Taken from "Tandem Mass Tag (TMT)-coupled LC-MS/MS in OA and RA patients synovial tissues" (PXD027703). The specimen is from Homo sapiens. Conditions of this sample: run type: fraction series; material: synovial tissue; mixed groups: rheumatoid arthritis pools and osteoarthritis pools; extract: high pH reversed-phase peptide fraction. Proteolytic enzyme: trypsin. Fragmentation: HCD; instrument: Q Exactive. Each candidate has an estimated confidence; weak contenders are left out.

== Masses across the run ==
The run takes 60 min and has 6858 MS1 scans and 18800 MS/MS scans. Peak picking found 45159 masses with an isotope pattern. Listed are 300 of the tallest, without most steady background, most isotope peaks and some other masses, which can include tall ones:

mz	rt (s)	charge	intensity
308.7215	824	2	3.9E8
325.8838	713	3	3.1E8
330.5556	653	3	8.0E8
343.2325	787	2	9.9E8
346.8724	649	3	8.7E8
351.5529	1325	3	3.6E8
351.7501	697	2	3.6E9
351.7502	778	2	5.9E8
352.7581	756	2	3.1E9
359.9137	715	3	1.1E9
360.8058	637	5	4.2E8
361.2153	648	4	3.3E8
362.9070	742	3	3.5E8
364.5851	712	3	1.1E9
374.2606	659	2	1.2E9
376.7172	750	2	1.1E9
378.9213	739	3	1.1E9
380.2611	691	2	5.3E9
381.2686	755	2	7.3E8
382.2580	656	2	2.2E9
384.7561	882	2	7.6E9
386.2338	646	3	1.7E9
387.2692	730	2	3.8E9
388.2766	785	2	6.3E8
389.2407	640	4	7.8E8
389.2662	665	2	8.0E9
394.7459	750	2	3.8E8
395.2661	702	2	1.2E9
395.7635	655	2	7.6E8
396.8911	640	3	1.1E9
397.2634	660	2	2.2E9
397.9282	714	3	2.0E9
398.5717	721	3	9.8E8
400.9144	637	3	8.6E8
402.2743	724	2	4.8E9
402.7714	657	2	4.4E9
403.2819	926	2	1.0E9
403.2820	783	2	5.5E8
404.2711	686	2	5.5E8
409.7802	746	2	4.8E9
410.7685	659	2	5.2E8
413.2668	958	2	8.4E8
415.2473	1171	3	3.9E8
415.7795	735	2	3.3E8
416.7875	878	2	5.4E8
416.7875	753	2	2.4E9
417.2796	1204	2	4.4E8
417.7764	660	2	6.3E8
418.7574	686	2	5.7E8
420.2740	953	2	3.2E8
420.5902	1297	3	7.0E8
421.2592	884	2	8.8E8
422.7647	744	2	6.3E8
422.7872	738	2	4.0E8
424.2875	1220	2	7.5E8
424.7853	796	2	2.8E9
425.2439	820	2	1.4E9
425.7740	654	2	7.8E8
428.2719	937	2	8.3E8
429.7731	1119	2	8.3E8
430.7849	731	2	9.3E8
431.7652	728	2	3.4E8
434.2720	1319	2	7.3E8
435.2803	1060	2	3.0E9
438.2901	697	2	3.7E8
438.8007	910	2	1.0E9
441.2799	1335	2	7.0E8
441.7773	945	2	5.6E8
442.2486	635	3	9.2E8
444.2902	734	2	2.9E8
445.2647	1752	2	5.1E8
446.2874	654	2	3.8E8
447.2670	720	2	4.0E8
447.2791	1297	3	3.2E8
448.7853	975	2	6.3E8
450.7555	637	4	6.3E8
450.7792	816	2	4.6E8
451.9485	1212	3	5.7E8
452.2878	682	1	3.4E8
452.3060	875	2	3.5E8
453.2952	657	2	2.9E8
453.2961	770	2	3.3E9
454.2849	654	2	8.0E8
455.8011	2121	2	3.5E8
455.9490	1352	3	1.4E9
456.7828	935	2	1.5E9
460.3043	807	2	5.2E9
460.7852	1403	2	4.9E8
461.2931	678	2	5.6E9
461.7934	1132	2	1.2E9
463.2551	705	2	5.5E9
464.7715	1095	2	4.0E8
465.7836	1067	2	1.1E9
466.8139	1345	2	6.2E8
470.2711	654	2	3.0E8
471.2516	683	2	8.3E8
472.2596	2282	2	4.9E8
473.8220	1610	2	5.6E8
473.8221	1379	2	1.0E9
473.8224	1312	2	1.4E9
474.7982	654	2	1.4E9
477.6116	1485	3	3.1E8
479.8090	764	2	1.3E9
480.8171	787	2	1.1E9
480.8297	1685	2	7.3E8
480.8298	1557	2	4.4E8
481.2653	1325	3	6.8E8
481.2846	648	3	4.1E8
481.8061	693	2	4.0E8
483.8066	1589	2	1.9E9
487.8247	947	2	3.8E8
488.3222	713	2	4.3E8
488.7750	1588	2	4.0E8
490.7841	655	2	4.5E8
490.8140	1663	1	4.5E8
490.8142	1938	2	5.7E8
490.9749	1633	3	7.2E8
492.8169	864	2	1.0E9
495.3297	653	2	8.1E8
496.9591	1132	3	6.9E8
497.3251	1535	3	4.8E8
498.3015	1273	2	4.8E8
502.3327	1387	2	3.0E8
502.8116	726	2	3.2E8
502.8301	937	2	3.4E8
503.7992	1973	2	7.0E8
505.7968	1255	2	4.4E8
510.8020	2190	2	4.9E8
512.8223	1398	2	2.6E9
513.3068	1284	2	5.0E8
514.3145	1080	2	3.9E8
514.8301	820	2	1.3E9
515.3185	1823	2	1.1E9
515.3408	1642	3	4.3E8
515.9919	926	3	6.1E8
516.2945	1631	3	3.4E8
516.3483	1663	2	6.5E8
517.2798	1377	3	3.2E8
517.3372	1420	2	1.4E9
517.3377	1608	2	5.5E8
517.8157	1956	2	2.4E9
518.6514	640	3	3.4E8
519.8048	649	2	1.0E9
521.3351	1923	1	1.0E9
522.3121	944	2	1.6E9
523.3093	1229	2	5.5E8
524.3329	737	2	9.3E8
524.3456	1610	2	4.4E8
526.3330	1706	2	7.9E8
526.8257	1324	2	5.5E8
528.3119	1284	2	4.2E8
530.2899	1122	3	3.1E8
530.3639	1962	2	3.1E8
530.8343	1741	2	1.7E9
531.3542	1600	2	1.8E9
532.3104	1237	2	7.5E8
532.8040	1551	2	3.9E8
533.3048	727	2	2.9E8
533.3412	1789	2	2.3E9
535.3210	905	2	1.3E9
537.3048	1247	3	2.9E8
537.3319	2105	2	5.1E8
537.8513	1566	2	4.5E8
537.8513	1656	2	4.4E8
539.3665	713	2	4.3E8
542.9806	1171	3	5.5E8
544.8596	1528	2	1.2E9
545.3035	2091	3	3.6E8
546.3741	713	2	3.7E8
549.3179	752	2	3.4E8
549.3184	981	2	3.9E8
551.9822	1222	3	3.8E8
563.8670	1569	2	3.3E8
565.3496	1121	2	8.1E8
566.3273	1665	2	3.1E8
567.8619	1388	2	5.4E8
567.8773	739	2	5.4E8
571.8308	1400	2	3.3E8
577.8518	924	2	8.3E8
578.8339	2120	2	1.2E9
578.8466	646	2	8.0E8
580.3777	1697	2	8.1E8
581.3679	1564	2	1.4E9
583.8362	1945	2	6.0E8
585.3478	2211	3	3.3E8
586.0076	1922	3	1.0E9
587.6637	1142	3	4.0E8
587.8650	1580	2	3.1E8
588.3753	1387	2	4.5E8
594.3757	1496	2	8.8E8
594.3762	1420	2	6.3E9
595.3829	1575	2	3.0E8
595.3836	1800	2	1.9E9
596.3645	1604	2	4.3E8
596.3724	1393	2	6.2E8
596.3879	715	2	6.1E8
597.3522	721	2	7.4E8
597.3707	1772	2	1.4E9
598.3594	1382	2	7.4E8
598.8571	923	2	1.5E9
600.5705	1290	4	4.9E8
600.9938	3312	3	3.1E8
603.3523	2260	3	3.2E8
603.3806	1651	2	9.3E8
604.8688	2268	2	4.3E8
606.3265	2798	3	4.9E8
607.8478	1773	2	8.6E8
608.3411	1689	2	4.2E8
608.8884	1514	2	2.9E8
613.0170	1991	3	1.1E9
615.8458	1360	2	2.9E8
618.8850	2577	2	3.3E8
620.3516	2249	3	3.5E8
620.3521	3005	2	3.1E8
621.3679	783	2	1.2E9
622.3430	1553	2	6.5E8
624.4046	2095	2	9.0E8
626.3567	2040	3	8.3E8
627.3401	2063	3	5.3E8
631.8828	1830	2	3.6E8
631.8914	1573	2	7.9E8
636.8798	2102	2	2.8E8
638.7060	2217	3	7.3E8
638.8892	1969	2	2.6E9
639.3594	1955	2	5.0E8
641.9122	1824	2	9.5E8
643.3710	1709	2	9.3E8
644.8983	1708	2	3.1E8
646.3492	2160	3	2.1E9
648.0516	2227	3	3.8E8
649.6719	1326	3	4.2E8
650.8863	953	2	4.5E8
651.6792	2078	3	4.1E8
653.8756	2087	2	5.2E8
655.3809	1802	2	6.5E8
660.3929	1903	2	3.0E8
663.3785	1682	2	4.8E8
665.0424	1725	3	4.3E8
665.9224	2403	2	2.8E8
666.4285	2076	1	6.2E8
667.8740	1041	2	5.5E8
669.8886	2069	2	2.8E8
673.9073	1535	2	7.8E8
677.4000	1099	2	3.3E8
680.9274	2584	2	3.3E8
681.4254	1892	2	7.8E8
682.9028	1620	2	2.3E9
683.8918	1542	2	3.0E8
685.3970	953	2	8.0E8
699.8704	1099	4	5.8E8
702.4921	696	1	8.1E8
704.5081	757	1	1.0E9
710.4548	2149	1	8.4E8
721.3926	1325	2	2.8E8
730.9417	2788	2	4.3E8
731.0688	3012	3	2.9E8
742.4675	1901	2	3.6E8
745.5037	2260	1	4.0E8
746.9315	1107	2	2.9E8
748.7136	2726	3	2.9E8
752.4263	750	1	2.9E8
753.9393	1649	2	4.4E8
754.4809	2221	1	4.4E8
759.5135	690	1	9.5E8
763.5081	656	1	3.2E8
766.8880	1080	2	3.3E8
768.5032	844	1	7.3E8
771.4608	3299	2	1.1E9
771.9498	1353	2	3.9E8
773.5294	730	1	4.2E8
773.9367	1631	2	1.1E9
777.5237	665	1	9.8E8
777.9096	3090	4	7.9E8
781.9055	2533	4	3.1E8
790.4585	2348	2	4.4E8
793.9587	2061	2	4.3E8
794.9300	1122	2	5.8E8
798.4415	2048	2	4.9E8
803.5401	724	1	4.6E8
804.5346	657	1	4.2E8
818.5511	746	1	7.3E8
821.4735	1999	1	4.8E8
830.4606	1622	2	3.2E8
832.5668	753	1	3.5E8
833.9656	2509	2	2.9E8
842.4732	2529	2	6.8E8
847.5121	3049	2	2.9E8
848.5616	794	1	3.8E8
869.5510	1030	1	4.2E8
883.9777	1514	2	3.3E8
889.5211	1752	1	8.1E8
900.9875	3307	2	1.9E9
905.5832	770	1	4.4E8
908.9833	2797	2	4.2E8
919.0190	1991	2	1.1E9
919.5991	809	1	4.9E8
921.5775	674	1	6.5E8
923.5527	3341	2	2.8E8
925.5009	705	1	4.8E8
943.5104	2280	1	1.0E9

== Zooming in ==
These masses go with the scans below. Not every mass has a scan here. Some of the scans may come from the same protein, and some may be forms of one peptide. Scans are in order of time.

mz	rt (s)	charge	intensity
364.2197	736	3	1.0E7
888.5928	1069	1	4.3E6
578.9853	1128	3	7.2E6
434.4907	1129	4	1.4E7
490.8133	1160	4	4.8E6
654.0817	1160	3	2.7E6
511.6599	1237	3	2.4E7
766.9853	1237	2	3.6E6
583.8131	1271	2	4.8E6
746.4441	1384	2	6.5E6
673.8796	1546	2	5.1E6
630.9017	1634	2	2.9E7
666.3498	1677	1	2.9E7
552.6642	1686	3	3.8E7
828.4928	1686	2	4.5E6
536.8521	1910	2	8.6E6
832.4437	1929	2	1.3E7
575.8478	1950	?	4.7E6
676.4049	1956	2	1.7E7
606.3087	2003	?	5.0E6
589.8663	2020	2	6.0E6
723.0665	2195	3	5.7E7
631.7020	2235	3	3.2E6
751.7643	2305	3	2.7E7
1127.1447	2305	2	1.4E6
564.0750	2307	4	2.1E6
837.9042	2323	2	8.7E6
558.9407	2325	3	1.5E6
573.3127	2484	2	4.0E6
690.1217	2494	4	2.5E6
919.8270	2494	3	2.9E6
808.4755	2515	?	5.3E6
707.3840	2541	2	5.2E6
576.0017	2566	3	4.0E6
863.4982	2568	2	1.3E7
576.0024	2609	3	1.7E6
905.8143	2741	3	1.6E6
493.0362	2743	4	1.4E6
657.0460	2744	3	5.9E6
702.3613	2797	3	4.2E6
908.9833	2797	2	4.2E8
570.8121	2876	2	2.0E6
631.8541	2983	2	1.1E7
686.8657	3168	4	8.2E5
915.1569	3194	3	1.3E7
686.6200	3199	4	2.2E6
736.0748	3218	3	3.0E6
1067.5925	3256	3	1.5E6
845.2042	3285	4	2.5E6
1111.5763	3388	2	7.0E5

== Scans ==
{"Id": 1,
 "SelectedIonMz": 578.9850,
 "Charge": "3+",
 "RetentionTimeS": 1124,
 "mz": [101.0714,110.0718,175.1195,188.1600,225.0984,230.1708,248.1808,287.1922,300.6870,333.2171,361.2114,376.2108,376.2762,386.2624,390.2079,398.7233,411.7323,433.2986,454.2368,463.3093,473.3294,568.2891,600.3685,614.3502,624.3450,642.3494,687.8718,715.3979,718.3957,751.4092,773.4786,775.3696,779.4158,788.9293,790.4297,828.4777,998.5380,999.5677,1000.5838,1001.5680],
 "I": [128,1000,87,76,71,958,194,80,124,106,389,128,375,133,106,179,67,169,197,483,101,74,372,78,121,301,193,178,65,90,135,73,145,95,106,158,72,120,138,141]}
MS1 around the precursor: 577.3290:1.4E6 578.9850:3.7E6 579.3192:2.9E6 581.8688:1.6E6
Matches:
* (+229.16)-MPPSHQLDHSK(+229.16) (confident, 99%)
Peak assignments:
101.07,Imm-Q
110.07,Imm-H
225.10,int(SH)
230.17,tag ion
300.69,y3++
333.22,a1+
361.21,b1+
376.28,y1+
390.21,b5++
454.24,b6++
463.31,y2+
568.29,b8++
600.37,y3+
614.35,a4+
624.35,b4-H2O+
642.35,b4+
687.87,y10++
715.40,y4+
751.41,a5+
779.42,b5+
828.48,y5+

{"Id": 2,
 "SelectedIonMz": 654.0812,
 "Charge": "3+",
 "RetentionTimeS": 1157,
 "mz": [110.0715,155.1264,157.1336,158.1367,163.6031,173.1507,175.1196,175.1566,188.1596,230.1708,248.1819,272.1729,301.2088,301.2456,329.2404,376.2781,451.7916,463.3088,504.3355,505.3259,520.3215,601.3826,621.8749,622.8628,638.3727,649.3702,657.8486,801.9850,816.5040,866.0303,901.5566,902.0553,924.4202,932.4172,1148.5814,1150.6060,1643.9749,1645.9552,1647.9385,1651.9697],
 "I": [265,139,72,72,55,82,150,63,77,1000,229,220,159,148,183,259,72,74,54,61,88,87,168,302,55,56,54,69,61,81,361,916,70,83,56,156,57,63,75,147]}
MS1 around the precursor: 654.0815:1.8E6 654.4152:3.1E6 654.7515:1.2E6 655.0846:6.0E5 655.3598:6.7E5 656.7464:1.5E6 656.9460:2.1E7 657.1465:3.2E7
Matches:
* (+229.16)-VK(+229.16)GPEK(+229.16)EEK(+229.16) (fairly confident, 90%)
Peak assignments:
230.17,tag ion
301.25,a1+
329.24,b1+
376.28,y1+
505.33,y2+
816.50,y8++

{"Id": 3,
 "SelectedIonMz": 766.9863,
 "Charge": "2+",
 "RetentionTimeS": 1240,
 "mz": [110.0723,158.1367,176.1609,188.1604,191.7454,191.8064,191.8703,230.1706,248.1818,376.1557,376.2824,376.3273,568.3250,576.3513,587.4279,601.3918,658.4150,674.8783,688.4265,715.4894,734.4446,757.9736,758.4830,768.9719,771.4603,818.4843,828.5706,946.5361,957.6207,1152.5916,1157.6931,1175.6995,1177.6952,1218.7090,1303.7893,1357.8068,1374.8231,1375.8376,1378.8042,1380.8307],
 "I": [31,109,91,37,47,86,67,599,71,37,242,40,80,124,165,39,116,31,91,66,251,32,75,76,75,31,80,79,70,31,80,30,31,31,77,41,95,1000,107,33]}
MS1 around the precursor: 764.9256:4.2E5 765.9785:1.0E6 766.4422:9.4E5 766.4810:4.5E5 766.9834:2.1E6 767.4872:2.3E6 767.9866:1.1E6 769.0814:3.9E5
Matches:
* (+229.16)-K(+229.16)QLEAEK(+229.16) (fairly confident, 95%)
Peak assignments:
230.17,tag ion
376.28,y1+
576.35,y3+
587.43,b1+
715.49,b2+
757.97,parent-H2O++
758.48,parent-NH3++
818.48,y5+
828.57,b3+
946.54,y6+
957.62,b4+
1157.69,b6+

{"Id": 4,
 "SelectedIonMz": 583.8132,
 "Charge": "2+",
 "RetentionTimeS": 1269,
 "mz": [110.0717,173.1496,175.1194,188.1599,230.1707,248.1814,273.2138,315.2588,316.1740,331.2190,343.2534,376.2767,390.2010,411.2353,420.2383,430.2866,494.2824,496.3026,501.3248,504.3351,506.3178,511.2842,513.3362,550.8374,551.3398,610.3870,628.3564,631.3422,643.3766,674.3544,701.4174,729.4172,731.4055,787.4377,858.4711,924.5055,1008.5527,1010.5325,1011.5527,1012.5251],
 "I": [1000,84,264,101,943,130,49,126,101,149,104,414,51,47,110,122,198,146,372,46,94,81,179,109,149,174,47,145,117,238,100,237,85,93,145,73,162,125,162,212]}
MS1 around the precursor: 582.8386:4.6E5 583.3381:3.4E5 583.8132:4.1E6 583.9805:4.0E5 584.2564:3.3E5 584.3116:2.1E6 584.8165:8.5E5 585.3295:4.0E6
Matches: none found

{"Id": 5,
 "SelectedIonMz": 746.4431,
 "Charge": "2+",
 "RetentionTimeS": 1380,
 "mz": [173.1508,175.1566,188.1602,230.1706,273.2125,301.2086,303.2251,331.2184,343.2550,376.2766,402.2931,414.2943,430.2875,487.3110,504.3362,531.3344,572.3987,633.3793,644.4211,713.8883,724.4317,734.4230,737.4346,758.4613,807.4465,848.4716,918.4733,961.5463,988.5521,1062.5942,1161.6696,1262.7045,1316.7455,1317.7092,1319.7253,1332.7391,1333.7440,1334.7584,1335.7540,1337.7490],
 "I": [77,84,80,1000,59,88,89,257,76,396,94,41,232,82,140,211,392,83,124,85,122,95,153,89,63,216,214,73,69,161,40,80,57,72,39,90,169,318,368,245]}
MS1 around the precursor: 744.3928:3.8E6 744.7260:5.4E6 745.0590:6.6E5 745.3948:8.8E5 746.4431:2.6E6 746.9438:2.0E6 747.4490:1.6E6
Matches:
* (+229.16)-TVTINTEQK(+229.16) (confident, 99%)
Peak assignments:
230.17,tag ion
303.23,a1+
331.22,b1+
376.28,y1+
402.29,a2+
430.29,b2+
487.31,y2-NH3+
504.34,y2+
531.33,b3+
633.38,y3+
644.42,b4+
734.42,y4+
737.43,parent-H2O++
758.46,b5+
848.47,y5+
961.55,y6+
988.55,b7+
1062.59,y7+
1161.67,y8+

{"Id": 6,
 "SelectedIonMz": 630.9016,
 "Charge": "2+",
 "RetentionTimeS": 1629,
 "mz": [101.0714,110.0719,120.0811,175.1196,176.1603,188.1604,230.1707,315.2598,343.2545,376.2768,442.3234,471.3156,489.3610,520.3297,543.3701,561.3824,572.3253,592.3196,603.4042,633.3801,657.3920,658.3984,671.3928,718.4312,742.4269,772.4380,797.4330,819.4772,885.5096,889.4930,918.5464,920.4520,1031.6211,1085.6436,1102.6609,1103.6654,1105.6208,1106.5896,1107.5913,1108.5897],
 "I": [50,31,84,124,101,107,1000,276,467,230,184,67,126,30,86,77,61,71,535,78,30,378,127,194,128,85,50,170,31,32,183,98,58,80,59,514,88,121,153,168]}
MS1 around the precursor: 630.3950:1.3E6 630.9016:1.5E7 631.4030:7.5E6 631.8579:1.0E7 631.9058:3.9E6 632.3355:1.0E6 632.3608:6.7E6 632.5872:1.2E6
Matches:
* (+229.16)-IVTN(+0.98)NLK(+229.16) (confident, 99%)
Peak assignments:
230.17,tag ion
315.26,a1+
343.25,b1+
376.28,y1+
442.32,b2+
489.36,y2+
543.37,b3+
603.40,y3+
658.40,b4+
718.43,y4+
772.44,b5+
819.48,y5+
918.55,y6+

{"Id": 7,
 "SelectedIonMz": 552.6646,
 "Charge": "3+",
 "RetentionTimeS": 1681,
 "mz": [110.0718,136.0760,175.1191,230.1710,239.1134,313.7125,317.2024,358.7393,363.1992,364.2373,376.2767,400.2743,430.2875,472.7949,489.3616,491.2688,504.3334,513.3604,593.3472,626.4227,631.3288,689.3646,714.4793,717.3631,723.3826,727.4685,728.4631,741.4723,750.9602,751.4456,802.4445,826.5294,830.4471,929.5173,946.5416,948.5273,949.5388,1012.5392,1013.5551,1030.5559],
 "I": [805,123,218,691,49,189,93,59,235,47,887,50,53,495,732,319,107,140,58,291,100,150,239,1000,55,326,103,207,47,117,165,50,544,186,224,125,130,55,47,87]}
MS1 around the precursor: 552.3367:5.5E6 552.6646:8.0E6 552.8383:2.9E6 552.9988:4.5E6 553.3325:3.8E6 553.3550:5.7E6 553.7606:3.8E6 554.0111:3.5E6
Matches:
* (+229.16)-SSSPELVTHLK(+229.16) (confident, 99%)
Peak assignments:
110.07,Imm-H
230.17,tag ion
239.11,int(TH)
313.71,y3++
317.20,b1+
364.24,y4++
376.28,y1+
489.36,y2+
491.27,b3+
626.42,y3+
689.36,a5+
717.36,b5+
727.47,y4+
826.53,y5+
830.45,b6+
929.52,b7+
1030.56,b8+

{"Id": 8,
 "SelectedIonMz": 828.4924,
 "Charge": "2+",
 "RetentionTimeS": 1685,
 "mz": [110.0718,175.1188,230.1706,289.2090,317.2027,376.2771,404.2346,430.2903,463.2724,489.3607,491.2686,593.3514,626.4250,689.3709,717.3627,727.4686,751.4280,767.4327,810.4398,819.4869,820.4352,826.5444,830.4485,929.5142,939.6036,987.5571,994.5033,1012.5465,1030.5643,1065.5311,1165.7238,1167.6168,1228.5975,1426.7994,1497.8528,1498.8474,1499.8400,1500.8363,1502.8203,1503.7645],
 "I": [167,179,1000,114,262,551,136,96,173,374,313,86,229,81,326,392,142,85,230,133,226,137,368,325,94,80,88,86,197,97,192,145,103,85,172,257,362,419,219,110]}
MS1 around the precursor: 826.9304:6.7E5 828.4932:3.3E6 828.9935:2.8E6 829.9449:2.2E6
Same neutral mass as scan 7, at another charge and at about the same time. Recurring here: scan 7's b6+, b7+, b8+, y1+, y2+, y3+, y4+ and y5+.
Matches:
* (+229.16)-SSSPELVTHLK(+229.16) (confident, 99%)
Peak assignments:
110.07,Imm-H
230.17,tag ion
289.21,a1+
317.20,b1+
376.28,y1+
404.23,b2+
463.27,a3+
489.36,y2+
491.27,b3+
626.43,y3+
689.37,a5+
717.36,b5+
727.47,y4+
819.49,parent-H2O++
826.54,y5+
830.45,b6+
929.51,b7+
1012.55,b8-H2O+
1030.56,b8+
1165.72,y8+
1167.62,b9+

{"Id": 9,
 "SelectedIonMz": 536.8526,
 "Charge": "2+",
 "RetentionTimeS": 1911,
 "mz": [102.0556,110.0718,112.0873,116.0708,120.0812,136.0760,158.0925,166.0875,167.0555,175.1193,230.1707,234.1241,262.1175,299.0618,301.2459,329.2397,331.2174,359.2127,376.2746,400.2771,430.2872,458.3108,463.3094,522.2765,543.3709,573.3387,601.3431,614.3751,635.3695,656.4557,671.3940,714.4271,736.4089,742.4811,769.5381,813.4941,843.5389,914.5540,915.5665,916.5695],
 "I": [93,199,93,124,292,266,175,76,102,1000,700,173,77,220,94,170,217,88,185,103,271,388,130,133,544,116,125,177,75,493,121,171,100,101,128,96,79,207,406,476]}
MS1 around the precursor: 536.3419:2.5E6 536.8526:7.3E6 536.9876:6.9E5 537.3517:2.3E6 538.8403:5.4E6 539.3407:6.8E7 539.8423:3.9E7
Matches:
* (+229.16)-TVILIER (confident, 99%)
Peak assignments:
102.06,Imm-E
112.09,Imm-R-NH3
158.09,y1-NH3+
175.12,y1+
230.17,tag ion
331.22,b1+
430.29,b2+
543.37,b3+
656.46,b4+
742.48,y6+
769.54,b5+

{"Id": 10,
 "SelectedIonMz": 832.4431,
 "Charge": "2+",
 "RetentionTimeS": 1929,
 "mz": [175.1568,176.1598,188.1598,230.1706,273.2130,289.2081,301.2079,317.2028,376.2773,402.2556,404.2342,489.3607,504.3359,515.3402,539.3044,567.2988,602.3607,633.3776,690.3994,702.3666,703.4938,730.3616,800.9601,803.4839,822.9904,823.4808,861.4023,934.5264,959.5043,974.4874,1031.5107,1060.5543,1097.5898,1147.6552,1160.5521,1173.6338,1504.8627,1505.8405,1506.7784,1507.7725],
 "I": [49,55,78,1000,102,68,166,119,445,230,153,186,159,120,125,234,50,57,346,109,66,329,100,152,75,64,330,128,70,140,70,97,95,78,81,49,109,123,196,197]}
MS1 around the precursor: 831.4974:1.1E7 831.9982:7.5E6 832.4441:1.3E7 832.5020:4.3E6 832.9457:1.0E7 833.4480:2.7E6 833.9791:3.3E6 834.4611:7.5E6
Matches:
* (+229.16)-SSYYMIGEQK(+229.16) (confident, 99%)
Peak assignments:
230.17,tag ion
289.21,a1+
317.20,b1+
376.28,y1+
404.23,b2+
504.34,y2+
539.30,a3+
567.30,b3+
633.38,y3+
690.40,y4+
702.37,a4+
730.36,b4+
803.48,y5+
861.40,b5+
934.53,y6+
974.49,b6+
1031.51,b7+
1097.59,y7+
1160.55,b8+

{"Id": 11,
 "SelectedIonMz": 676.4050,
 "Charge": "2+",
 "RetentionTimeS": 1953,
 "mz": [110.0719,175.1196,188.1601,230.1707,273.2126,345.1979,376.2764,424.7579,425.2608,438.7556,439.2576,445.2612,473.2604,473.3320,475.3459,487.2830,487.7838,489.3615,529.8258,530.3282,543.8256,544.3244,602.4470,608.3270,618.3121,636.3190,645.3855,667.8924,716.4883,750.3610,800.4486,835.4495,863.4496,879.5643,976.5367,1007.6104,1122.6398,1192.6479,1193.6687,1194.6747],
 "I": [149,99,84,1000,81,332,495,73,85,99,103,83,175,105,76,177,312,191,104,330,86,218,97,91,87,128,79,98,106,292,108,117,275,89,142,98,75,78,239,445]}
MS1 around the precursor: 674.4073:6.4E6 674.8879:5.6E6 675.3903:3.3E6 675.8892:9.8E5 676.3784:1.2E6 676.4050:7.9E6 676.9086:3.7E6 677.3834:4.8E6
Matches:
* (+229.16)-DQYNLLK(+229.16) (confident, 99%)
Peak assignments:
230.17,tag ion
345.20,b1+
376.28,y1+
445.26,a2+
473.26,b2+
489.36,y2+
602.45,y3+
608.33,a3+
618.31,b3-H2O+
636.32,b3+
667.89,parent-NH3++
716.49,y4+
750.36,b4+
835.45,a5+
863.45,b5+
976.54,b6+
1007.61,y6+

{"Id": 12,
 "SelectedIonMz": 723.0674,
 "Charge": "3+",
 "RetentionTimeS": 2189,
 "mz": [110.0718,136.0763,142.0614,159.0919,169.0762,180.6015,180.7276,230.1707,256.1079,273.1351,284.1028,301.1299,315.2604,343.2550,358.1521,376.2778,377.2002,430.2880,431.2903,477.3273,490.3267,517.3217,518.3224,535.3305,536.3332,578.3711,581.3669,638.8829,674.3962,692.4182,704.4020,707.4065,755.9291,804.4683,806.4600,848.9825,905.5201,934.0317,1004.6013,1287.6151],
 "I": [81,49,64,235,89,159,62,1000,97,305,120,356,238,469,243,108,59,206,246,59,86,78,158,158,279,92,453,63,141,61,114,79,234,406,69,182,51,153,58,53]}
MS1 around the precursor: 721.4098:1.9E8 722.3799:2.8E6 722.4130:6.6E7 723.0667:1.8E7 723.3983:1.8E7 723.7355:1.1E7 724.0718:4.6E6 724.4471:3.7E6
Matches: unassigned

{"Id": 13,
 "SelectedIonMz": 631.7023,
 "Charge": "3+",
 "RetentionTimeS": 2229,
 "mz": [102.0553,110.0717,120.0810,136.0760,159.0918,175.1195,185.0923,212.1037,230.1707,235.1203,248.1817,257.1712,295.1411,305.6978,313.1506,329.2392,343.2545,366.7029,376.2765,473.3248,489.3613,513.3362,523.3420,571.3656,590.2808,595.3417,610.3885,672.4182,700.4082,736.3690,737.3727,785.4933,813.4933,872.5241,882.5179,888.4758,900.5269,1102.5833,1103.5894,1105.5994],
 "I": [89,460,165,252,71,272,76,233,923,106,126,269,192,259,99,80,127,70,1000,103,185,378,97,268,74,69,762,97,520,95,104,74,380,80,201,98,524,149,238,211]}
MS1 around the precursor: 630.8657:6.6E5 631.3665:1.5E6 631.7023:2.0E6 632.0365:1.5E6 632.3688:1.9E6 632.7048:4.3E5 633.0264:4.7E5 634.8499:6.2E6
Matches:
* (+229.16)-LLDELSPNTAPHK(+229.16) (confident, 99%)
Peak assignments:
102.06,Imm-E
110.07,Imm-H
185.09,int(SP)
212.10,int(PN)
230.17,tag ion
235.12,int(PH)
257.17,y2++
295.14,int(PNT-H2O)
305.70,y3++
313.15,int(PNT)
343.25,b1+
376.28,y1+
513.34,y2+
571.37,b3+
610.39,y3+
672.42,a4+
700.41,b4+
785.49,a5+
813.49,b5+
882.52,b6-H2O+
900.53,b6+

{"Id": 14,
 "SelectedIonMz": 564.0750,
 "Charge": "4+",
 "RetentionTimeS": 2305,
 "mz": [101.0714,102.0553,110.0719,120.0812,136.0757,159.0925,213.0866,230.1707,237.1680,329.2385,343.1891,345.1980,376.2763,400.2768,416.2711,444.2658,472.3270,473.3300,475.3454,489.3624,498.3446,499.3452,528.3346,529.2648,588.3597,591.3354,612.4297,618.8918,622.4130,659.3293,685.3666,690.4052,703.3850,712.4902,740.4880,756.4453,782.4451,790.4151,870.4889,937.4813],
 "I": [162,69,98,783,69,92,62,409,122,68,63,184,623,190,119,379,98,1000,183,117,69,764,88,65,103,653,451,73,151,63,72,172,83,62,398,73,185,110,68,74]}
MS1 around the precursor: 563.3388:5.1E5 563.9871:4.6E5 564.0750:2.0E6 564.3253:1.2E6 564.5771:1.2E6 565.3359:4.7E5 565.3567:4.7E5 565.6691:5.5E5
Matches:
* (+229.16)-DVFVPDDK(+229.16)QEFVK(+229.16) (confident, 99%)
Peak assignments:
101.07,Imm-Q
102.06,Imm-E
120.08,Imm-F
213.09,int(PD)
230.17,tag ion
345.20,b1+
376.28,y1+
416.27,a2+
444.27,b2+
475.35,y2+
591.34,b3+
618.89,y6++
622.41,y3+
690.41,b4+
782.45,y9++

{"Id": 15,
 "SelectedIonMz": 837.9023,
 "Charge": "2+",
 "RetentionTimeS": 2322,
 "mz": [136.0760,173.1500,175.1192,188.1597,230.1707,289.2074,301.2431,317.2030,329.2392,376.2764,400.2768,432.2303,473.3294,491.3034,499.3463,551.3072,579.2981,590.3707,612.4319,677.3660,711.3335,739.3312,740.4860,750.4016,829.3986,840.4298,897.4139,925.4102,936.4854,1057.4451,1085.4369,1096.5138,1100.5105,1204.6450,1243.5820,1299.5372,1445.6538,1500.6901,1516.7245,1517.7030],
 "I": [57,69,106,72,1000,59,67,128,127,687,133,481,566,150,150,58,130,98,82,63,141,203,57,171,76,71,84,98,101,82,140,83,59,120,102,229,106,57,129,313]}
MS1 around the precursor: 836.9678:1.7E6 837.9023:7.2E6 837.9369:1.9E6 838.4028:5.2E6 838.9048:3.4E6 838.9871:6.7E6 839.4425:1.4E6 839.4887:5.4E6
Matches:
* (+229.16)-SDFC(+57.02)WC(+57.02)VDK(+229.16) (fairly confident, 90%)
Peak assignments:
230.17,tag ion
289.21,a1+
317.20,b1+
376.28,y1+
432.23,b2+
491.30,y2+
551.31,a3+
579.30,b3+
590.37,y3+
711.33,a4+
739.33,b4+
750.40,y4+
829.40,parent-NH3++
897.41,a5+
925.41,b5+
936.49,y5+
1057.45,a6+
1085.44,b6+
1096.51,y6+
1243.58,y7+
1299.54,b8+

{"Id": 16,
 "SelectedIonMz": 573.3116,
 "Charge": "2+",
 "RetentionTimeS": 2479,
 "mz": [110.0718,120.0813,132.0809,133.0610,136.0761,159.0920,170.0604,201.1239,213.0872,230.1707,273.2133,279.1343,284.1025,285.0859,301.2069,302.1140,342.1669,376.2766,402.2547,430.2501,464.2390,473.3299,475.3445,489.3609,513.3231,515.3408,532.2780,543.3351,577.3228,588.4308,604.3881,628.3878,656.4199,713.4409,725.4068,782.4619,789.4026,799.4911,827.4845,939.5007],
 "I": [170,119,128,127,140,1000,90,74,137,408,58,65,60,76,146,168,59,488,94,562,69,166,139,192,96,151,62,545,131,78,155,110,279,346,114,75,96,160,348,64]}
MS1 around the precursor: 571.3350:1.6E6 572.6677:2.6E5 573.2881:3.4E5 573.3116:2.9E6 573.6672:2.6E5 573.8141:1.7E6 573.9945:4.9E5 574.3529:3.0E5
Matches:
* (+229.16)-AEILGNWN (confident, 99%)
Peak assignments:
133.06,y1+
159.09,Imm-W
230.17,tag ion
273.21,a1+
301.21,b1+
302.11,y2-NH3+
402.25,a2+
430.25,b2+
515.34,a3+
543.34,b3+
656.42,b4+
713.44,b5+
799.49,a6+
827.48,b6+

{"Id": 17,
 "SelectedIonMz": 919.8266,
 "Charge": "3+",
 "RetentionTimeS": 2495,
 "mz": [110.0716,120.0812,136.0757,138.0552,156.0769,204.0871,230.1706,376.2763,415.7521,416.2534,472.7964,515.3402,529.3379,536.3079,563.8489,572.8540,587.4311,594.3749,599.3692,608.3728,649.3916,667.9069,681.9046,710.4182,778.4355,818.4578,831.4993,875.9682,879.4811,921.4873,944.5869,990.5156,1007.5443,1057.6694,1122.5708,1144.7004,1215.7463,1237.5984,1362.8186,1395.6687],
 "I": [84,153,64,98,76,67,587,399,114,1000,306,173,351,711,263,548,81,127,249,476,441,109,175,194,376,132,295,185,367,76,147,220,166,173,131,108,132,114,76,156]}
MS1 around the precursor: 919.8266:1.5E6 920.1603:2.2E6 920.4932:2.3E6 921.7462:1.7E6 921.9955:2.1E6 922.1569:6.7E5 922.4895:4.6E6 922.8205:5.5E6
Matches:
* (+229.16)-K(+229.16)EDLISAFGTDDQTEIC(+57.02)K(+229.16) (confident, 99%)
Peak assignments:
120.08,Imm-F
230.17,tag ion
376.28,y1+
416.25,b3++
472.80,b4++
529.34,b5++
536.31,y2+
563.85,b6-H2O++
572.85,b6++
587.43,b1+
599.37,b7-H2O++
608.37,b7++
649.39,y3+
681.90,b8++
710.42,b9++
778.44,y4+
818.46,b11++
831.50,b3+
875.97,b12++
879.48,y5+
944.59,b4+
990.52,b14++
1007.54,y6+
1057.67,b5+
1122.57,y7+
1144.70,b6+
1215.75,b7+
1237.60,y8+
1362.82,b8+
1395.67,y10+

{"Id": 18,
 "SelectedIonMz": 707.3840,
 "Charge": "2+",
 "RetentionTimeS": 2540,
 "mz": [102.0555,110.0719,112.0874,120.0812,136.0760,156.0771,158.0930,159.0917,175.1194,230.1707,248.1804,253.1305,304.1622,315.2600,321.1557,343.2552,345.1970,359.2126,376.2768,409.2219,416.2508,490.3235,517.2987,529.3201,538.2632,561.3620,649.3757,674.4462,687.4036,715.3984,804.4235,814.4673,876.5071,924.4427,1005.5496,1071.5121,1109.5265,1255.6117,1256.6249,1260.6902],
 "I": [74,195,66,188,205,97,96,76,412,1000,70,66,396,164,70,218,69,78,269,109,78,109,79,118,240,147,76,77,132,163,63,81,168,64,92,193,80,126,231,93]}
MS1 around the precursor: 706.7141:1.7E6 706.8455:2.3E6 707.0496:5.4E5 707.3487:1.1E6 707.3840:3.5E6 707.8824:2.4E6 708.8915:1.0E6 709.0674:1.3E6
Matches:
* (+229.16)-IFALSDEAYR (confident, 99%)
Peak assignments:
102.06,Imm-E
112.09,Imm-R-NH3
120.08,Imm-F
136.08,Imm-Y
158.09,y1-NH3+
175.12,y1+
230.17,tag ion
315.26,a1+
321.16,y2-NH3+
343.26,b1+
409.22,y3+
490.32,b2+
538.26,y4+
561.36,b3+
674.45,b4+
876.51,b6+
924.44,y8+
1005.55,b7+
1071.51,y9+

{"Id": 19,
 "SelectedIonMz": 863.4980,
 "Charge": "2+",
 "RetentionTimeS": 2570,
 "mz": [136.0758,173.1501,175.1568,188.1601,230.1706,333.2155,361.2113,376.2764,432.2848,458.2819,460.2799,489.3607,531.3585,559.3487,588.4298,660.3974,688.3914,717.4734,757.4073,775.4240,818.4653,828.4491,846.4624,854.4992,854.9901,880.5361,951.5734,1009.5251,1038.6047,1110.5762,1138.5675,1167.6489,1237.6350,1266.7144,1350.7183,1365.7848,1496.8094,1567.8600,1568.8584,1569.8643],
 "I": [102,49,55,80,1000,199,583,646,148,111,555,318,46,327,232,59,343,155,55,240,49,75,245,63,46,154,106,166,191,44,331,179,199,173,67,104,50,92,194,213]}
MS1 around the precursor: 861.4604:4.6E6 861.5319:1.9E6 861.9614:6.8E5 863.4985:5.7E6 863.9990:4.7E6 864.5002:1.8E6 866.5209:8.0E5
Matches:
* (+229.16)-MVVESAYEVIK(+229.16) (confident, 99%)
Peak assignments:
136.08,Imm-Y
230.17,tag ion
333.22,a1+
361.21,b1+
376.28,y1+
432.28,a2+
460.28,b2+
489.36,y2+
531.36,a3+
559.35,b3+
588.43,y3+
660.40,a4+
688.39,b4+
717.47,y4+
757.41,b5-H2O+
775.42,b5+
818.47,a6+
828.45,b6-H2O+
846.46,b6+
854.50,parent-H2O++
854.99,parent-NH3++
880.54,y5+
951.57,y6+
1009.53,b7+
1038.60,y7+
1110.58,a8+
1138.57,b8+
1167.65,y8+
1237.64,b9+
1266.71,y9+
1350.72,b10+
1365.78,y10+

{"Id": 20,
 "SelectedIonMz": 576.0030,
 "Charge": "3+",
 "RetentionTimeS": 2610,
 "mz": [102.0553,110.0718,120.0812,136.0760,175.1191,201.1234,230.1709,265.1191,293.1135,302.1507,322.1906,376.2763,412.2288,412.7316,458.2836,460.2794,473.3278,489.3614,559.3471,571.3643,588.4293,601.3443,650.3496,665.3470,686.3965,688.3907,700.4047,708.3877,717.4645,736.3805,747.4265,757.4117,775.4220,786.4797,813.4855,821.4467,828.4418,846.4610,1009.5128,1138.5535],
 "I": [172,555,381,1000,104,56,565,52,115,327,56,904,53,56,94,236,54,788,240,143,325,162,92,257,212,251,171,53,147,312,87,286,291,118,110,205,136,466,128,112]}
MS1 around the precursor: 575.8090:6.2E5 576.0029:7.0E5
The same neutral mass as scan 19, at another charge. The peaks in common include scan 19's b3+, b4+, b5+, b6+, y1+, y2+, y3+ and y4+.
Matches:
* (+229.16)-MVVESAYEVIK(+229.16) (confident, 99%)
Peak assignments:
102.06,Imm-E
136.08,Imm-Y
230.17,tag ion
265.12,int(YE-CO)
293.11,int(YE)
376.28,y1+
460.28,b2+
489.36,y2+
559.35,b3+
588.43,y3+
688.39,b4+
717.46,y4+
747.43,a5+
757.41,b5-H2O+
775.42,b5+
828.44,b6-H2O+
846.46,b6+

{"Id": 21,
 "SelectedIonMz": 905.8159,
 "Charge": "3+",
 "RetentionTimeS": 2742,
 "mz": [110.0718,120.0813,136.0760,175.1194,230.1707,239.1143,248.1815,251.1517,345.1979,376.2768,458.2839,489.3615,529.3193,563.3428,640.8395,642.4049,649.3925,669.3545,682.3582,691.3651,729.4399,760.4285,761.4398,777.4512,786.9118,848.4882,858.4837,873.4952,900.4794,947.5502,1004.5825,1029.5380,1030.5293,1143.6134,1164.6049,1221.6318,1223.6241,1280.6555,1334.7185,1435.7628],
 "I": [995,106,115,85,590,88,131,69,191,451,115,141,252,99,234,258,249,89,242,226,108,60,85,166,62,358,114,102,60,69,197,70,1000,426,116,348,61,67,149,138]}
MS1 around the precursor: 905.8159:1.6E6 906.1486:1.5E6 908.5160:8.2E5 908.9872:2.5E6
Matches:
* (+229.16)-DLALSEGDIHTLGC(+57.02)GVAQC(+57.02)LK(+229.16) (confident, 99%)
Peak assignments:
110.07,Imm-H
230.17,tag ion
239.11,int(HT)
251.15,int(IH)
345.20,b1+
376.28,y1+
458.28,b2+
489.36,y2+
529.32,b3+
640.84,b10++
642.40,b4+
649.39,y3+
682.36,b11-H2O++
691.37,b11++
729.44,b5+
760.43,y4-NH3+
777.45,y4+
786.91,y12++
848.49,y5+
858.48,b6+
947.55,y6+
1004.58,y7+
1030.53,b8+
1143.61,b9+
1164.60,y8+
1221.63,y9+
1334.72,y10+
1435.76,y11+

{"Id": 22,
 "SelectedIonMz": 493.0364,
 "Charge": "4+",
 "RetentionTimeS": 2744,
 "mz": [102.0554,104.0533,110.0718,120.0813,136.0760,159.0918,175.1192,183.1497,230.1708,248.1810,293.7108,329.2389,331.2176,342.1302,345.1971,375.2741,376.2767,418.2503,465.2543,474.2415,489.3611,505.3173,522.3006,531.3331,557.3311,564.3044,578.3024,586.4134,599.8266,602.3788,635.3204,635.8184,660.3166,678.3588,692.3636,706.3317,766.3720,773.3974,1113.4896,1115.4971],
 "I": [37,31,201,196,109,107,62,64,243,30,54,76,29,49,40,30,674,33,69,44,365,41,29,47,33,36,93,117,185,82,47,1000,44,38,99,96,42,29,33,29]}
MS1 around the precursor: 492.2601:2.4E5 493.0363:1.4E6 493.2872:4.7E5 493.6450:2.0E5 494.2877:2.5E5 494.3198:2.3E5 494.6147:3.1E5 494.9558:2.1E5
Matches:
* (+229.16)-DEWLRPEDLPIK(+229.16) (confident, 99%)
Peak assignments:
102.06,Imm-E
159.09,Imm-W
230.17,tag ion
293.71,y3++
342.13,int(PED)
345.20,b1+
376.28,y1+
465.25,b5++
474.24,b2+
489.36,y2+
578.30,b7++
586.41,y3+
635.82,b8++
660.32,b3+
692.36,b9++
773.40,b4+

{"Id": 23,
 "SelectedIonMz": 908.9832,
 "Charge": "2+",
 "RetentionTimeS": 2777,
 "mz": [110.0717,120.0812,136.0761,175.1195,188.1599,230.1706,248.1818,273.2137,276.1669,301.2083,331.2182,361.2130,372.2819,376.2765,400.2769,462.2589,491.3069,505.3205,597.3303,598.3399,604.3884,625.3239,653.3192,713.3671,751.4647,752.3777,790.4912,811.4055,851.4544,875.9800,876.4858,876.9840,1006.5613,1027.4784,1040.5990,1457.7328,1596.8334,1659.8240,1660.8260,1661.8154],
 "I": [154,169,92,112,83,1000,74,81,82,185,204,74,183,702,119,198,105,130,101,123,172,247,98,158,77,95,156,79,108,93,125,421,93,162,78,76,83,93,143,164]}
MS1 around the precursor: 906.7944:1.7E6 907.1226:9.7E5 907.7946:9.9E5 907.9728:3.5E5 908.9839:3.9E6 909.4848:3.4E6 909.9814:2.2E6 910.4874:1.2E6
Matches:
* (+229.16)-TMYWTDSVLDK(+229.16) (confident, 99%)
Peak assignments:
136.08,Imm-Y
230.17,tag ion
331.22,b1+
376.28,y1+
462.26,b2+
491.31,y2+
597.33,a3+
604.39,y3+
625.32,b3+
790.49,y5+
811.41,b4+
1006.56,y7+
1027.48,b6+

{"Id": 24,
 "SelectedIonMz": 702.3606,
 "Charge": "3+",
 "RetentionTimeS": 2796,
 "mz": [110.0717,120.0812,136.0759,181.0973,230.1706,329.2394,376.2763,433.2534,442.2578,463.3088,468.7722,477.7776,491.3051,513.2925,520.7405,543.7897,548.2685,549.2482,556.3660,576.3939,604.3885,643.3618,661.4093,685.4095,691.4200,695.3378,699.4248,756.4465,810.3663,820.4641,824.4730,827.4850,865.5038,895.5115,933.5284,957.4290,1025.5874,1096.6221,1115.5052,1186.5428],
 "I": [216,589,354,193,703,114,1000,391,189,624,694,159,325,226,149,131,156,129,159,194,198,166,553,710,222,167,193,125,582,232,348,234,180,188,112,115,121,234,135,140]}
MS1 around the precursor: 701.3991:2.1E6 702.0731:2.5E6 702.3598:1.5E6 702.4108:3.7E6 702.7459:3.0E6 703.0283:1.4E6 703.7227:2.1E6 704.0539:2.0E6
Matches:
* (+229.16)-TC(+57.02)GFDFTGAVEDISK(+229.16) (confident, 99%)
Peak assignments:
120.08,Imm-F
230.17,tag ion
376.28,y1+
463.31,y2+
548.27,b3+
576.39,y3+
691.42,y4+
695.34,b4+
810.37,b5+
820.46,y5+
957.43,b6+
1115.51,b8+
1186.54,b9+
Probable second peptide in the scan: (+229.16)-VINEPTAAALAYGLDK(+229.16), charge 3, m/z 702.07; its peaks: y2+ 491.31, b3+ 556.37, y3+ 604.39, y4+ 661.41, b4+ 685.41, y5+ 824.47, y6+ 895.51, b8+ 1025.59, b9+ 1096.62

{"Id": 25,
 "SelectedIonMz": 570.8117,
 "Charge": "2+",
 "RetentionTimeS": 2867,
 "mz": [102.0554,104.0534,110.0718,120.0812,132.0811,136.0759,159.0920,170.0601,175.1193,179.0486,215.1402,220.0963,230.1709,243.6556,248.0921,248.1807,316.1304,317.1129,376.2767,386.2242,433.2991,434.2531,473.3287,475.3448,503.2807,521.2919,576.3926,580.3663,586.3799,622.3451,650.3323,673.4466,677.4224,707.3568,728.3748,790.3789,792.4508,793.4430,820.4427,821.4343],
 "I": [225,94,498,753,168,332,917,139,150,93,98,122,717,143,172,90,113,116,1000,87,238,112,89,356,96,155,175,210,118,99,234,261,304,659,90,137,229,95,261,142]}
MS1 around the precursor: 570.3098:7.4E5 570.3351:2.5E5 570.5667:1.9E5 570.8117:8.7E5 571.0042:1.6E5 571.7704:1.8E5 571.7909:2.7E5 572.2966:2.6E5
Matches: no confident match

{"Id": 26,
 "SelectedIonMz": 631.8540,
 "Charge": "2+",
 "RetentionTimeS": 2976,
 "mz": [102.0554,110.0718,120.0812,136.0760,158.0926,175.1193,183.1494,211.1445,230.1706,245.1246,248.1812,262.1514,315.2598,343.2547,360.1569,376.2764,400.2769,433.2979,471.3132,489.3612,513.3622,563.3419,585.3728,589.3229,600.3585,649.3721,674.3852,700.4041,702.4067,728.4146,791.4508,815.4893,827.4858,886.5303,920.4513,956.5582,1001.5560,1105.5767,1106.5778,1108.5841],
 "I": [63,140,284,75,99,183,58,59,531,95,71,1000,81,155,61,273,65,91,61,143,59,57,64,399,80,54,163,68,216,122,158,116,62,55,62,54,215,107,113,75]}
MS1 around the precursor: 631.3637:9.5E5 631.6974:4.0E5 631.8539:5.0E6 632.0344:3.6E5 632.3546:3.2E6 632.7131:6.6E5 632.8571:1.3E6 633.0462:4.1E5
Matches:
* (+229.16)-LMDLLADSR (confident, 99%)
Peak assignments:
158.09,y1-NH3+
175.12,y1+
230.17,tag ion
245.12,y2-NH3+
262.15,y2+
315.26,a1+
343.25,b1+
360.16,int(MDL)
589.32,b3+
674.39,y6+
702.41,b4+
815.49,b5+
886.53,b6+
920.45,y8+
1001.56,b7+

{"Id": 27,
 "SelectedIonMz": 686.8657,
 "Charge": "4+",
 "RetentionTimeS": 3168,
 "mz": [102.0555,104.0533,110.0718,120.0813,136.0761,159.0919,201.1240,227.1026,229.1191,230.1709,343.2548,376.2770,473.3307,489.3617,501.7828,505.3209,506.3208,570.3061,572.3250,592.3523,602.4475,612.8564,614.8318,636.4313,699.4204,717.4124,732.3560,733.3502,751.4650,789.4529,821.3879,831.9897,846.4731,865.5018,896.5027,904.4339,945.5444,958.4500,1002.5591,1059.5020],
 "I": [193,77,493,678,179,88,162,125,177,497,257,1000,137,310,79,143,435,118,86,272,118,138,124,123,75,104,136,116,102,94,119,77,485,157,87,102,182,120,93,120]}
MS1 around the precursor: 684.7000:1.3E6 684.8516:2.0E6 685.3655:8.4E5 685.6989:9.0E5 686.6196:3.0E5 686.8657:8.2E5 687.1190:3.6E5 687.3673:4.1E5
Matches:
* (+229.16)-LYPWGVVEVEN(+0.98)PEHNDFLK(+229.16) (leaning, 80%)
* (+229.16)-LYPWGVVEVENPEHNDFLK(+229.16) via the M+1 peak (doubtful, 10%)
Peak assignments, assuming the first:
102.06,Imm-E
110.07,Imm-H
120.08,Imm-F
136.08,Imm-Y
159.09,Imm-W
201.12,int(VE-CO)
227.10,int(PE)
229.12,int(VE)
230.17,tag ion
343.25,b1+
376.28,y1+
489.36,y2+
501.78,y6++
506.32,b2+
614.83,y8++
636.43,y3+
751.47,y4+
789.45,b4+
846.47,b5+
865.50,y5+
945.54,b6+
1002.56,y6+

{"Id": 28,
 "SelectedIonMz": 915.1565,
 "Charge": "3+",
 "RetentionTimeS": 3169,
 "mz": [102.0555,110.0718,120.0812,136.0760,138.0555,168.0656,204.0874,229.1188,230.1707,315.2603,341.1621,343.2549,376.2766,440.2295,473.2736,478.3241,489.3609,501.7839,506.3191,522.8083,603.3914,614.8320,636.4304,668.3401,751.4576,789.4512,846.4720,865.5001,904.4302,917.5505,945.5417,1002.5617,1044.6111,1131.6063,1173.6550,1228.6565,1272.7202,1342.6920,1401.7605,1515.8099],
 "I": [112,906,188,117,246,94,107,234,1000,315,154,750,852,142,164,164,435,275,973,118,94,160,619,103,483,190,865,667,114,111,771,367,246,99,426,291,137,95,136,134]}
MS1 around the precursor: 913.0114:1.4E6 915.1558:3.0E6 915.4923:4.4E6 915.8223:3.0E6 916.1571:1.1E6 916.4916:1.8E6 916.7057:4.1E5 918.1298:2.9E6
Matches:
* (+229.16)-LYPWGVVEVENPEHNDFLK(+229.16) (confident, 99%)
Peak assignments:
102.06,Imm-E
110.07,Imm-H
120.08,Imm-F
136.08,Imm-Y
229.12,int(VE)
230.17,tag ion
315.26,a1+
341.16,int(PWG)
343.25,b1+
376.28,y1+
440.23,int(PWGV)
478.32,a2+
489.36,y2+
501.78,y6++
506.32,b2+
614.83,y8++
636.43,y3+
668.34,int(PWGVVE)
751.46,y4+
789.45,b4+
846.47,b5+
865.50,y5+
917.55,a6+
945.54,b6+
1002.56,y6+
1044.61,b7+
1131.61,y7+
1173.66,b8+
1228.66,y8+
1272.72,b9+
1342.69,y9+
1401.76,b10+
1515.81,b11+

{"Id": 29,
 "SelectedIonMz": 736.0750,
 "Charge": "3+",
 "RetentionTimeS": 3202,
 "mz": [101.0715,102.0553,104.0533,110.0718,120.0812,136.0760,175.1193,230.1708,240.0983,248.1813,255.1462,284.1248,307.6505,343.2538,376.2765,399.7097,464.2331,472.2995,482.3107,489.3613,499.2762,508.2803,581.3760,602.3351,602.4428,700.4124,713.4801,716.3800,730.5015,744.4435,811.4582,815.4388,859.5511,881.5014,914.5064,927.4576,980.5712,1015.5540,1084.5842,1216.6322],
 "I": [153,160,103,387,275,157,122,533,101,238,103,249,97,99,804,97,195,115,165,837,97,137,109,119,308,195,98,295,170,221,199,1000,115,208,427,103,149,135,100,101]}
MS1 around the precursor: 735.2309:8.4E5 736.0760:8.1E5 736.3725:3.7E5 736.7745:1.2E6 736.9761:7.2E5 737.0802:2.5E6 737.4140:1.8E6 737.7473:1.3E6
Matches:
* (+229.16)-LELDDVTSNMEQIIK(+229.16) (confident, 99%)
Peak assignments:
101.07,Imm-Q
102.06,Imm-E
104.05,Imm-M
230.17,tag ion
343.25,b1+
376.28,y1+
472.30,b2+
489.36,y2+
602.44,y3+
700.41,b4+
713.48,y4-NH3+
730.50,y4+
815.44,b5+
859.55,y5+
914.51,b6+
1015.55,b7+
1084.58,b8-H2O+
1216.63,b9+

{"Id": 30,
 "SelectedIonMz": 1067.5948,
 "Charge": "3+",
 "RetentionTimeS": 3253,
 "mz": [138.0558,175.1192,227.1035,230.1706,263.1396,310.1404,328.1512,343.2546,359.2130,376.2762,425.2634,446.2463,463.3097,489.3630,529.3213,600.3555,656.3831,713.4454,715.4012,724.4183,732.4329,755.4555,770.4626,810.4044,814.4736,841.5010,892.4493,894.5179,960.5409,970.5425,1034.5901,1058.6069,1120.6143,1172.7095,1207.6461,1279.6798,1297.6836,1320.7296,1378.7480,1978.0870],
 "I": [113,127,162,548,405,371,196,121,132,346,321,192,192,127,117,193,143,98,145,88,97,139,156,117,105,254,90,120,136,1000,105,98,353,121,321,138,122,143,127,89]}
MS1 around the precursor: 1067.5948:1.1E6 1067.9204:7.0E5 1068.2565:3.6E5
Matches:
* (+229.16)-AGLELGAEPETIVNSGLISPEGLAIDHIR (fairly confident, 90%)
Peak assignments:
175.12,y1+
227.10,int(EP)
230.17,tag ion
310.14,int(PET-H2O)
328.15,int(PET)
425.26,y3+
600.36,b4+
713.45,b5+
724.42,y6+
770.46,b6+
841.50,b7+
894.52,y8+
970.54,b8+
1120.61,y10+
1207.65,y11+
1279.68,b11-H2O+
1297.68,b11+
1320.73,y12+

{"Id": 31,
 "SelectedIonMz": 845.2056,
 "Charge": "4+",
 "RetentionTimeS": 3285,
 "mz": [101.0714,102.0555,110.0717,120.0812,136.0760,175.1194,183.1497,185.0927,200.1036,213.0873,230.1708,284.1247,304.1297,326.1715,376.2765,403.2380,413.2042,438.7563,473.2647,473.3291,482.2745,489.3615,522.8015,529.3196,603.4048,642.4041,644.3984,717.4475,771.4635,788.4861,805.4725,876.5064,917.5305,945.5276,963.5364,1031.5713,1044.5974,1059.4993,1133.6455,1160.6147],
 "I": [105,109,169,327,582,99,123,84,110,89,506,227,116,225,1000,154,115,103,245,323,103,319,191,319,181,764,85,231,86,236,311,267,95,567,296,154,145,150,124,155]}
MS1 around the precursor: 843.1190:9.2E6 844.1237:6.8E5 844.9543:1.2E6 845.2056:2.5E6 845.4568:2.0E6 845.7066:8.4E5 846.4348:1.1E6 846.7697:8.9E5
Matches:
* (+229.16)-AVEIYASVAQLSPLDSETLENEANNIK(+229.16) via the M+1 peak (confident, 98%)
Peak assignments:
101.07,Imm-Q
102.06,Imm-E
136.08,Imm-Y
185.09,int(SP)
200.10,int(AQ)
230.17,tag ion
326.17,int(PLD)
376.28,y1+
413.20,int(SPLD)
489.36,y2+
529.32,b3+
603.40,y3+
642.40,b4+
717.45,y4+
771.46,y5-NH3+
788.49,y5+
805.47,b5+
876.51,b6+
917.53,y6+
945.53,b7-H2O+
963.54,b7+
1031.57,y7+
1044.60,b8-H2O+
1133.65,b9+
1160.61,y8+

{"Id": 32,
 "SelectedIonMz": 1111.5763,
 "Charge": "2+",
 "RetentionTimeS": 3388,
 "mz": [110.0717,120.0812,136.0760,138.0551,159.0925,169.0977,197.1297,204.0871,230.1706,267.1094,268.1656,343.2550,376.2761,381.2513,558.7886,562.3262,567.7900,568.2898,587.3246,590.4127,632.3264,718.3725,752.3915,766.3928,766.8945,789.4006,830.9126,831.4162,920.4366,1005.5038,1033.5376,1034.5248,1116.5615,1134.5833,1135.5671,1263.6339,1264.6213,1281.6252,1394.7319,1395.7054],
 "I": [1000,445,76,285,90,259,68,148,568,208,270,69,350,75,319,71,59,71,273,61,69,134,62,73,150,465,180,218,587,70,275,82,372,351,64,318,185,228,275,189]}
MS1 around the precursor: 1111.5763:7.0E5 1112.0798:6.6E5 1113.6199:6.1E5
Matches:
* (+229.16)-IEDMAMLTFLHEPAVLY (confident, 99%)
Peak assignments:
110.07,Imm-H
120.08,Imm-F
136.08,Imm-Y
169.10,int(PA)
230.17,tag ion
267.11,int(HE)
268.17,int(PAV)
343.26,b1+
381.25,int(PAVL)
562.33,y5+
587.32,b3+
718.37,b4+
766.39,b11++
789.40,b5+
830.91,b12++
831.42,b12++ isotope
920.44,b6+
1033.54,b7+
1116.56,b8-H2O+
1134.58,b8+
1263.63,b9-H2O+
1281.63,b9+
1394.73,b10+

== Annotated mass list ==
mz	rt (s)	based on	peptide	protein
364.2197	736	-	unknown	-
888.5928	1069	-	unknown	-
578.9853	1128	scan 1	(+229.16)-MPPSHQLDHSK(+229.16)	ARHGAP1
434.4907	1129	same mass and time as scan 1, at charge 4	(+229.16)-MPPSHQLDHSK(+229.16)	ARHGAP1
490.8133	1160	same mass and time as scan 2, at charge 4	(+229.16)-VK(+229.16)GPEK(+229.16)EEK(+229.16)	NNMT
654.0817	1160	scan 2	(+229.16)-VK(+229.16)GPEK(+229.16)EEK(+229.16)	NNMT
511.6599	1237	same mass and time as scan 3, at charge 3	(+229.16)-K(+229.16)QLEAEK(+229.16)	MYH7
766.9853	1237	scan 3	(+229.16)-K(+229.16)QLEAEK(+229.16)	MYH7
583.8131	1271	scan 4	unknown	-
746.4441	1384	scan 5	(+229.16)-TVTINTEQK(+229.16)	MYLK
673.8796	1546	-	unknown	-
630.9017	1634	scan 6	(+229.16)-IVTN(+0.98)NLK(+229.16)	TPM2
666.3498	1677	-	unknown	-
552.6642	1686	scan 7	(+229.16)-SSSPELVTHLK(+229.16)	ARHGAP1
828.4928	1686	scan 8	(+229.16)-SSSPELVTHLK(+229.16)	ARHGAP1
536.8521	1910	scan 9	(+229.16)-TVILIER	SBDS
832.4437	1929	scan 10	(+229.16)-SSYYMIGEQK(+229.16)	NNMT
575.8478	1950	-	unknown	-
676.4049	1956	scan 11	(+229.16)-DQYNLLK(+229.16)	USO1
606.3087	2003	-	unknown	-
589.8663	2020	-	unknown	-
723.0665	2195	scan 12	unknown	-
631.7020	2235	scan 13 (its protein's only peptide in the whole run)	(+229.16)-LLDELSPNTAPHK(+229.16)	FECH (rests on one peptide)
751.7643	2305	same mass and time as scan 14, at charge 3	(+229.16)-DVFVPDDK(+229.16)QEFVK(+229.16)	MYH7
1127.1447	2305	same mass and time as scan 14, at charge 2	(+229.16)-DVFVPDDK(+229.16)QEFVK(+229.16)	MYH7
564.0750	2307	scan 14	(+229.16)-DVFVPDDK(+229.16)QEFVK(+229.16)	MYH7
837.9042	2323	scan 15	(+229.16)-SDFC(+57.02)WC(+57.02)VDK(+229.16)	NID2
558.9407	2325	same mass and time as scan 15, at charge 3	(+229.16)-SDFC(+57.02)WC(+57.02)VDK(+229.16)	NID2
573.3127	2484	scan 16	(+229.16)-AEILGNWN	RCN3
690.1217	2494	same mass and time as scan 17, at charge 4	(+229.16)-K(+229.16)EDLISAFGTDDQTEIC(+57.02)K(+229.16)	SBDS
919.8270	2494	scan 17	(+229.16)-K(+229.16)EDLISAFGTDDQTEIC(+57.02)K(+229.16)	SBDS
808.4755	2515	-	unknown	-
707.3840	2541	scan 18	(+229.16)-IFALSDEAYR	MYO1B
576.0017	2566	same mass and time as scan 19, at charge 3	(+229.16)-MVVESAYEVIK(+229.16)	LDHB
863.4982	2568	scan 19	(+229.16)-MVVESAYEVIK(+229.16)	LDHB
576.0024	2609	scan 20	(+229.16)-MVVESAYEVIK(+229.16)	LDHB
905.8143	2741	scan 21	(+229.16)-DLALSEGDIHTLGC(+57.02)GVAQC(+57.02)LK(+229.16)	ITGAV
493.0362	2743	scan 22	(+229.16)-DEWLRPEDLPIK(+229.16)	SARS1
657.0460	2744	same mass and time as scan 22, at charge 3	(+229.16)-DEWLRPEDLPIK(+229.16)	SARS1
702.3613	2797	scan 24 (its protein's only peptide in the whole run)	(+229.16)-TC(+57.02)GFDFTGAVEDISK(+229.16)	GOT2 (rests on one peptide)
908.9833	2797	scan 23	(+229.16)-TMYWTDSVLDK(+229.16)	NID2
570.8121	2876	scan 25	unknown	-
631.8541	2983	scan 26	(+229.16)-LMDLLADSR	USO1
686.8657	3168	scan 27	(+229.16)-LYPWGVVEVEN(+0.98)PEHNDFLK(+229.16) (uncertain)	SEPTIN2
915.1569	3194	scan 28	(+229.16)-LYPWGVVEVENPEHNDFLK(+229.16)	SEPTIN2
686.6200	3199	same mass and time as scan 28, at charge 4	(+229.16)-LYPWGVVEVENPEHNDFLK(+229.16)	SEPTIN2
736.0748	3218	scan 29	(+229.16)-LELDDVTSNMEQIIK(+229.16)	MYH7 (or a close relative)
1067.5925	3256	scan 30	(+229.16)-AGLELGAEPETIVNSGLISPEGLAIDHIR	NID2
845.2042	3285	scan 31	(+229.16)-AVEIYASVAQLSPLDSETLENEANNIK(+229.16) via the M+1 peak	LAMC1
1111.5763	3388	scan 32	(+229.16)-IEDMAMLTFLHEPAVLY	MYH7

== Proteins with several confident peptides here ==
- Scans 1, 7 and 8: 2 peptides of Rho GTPase-activating protein 1 (ARHGAP1, Q07960). These scans cover residues 49-59 and 93-103 of its 439 residues.
- Scans 2 and 10: 2 peptides of Nicotinamide N-methyltransferase (NNMT, P40261). These scans cover residues 122-130 and 201-210 of its 264 residues.
- Scans 3, 14, 29 and 32: 4 peptides of Myosin-7 (MYH7, P12883). These scans cover residues 36-48, 87-103, 1226-1240 and 1531-1537 of its 1935 residues. 1 of the peptides could also come from a close relative.
- Scans 9 and 17: 2 peptides of Ribosome maturation protein SBDS (SBDS, Q9Y3A5). These scans cover residues 68-85 and 129-135 of its 250 residues.
- Scans 11 and 26: 2 peptides of General vesicular transport factor p115 (USO1, O60763). These scans cover residues 171-179 and 699-705 of its 962 residues.
- Scans 15, 23 and 30: 3 peptides of Nidogen-2 (NID2, Q14112). These scans cover residues 1058-1066, 1169-1197 and 1199-1209 of its 1375 residues.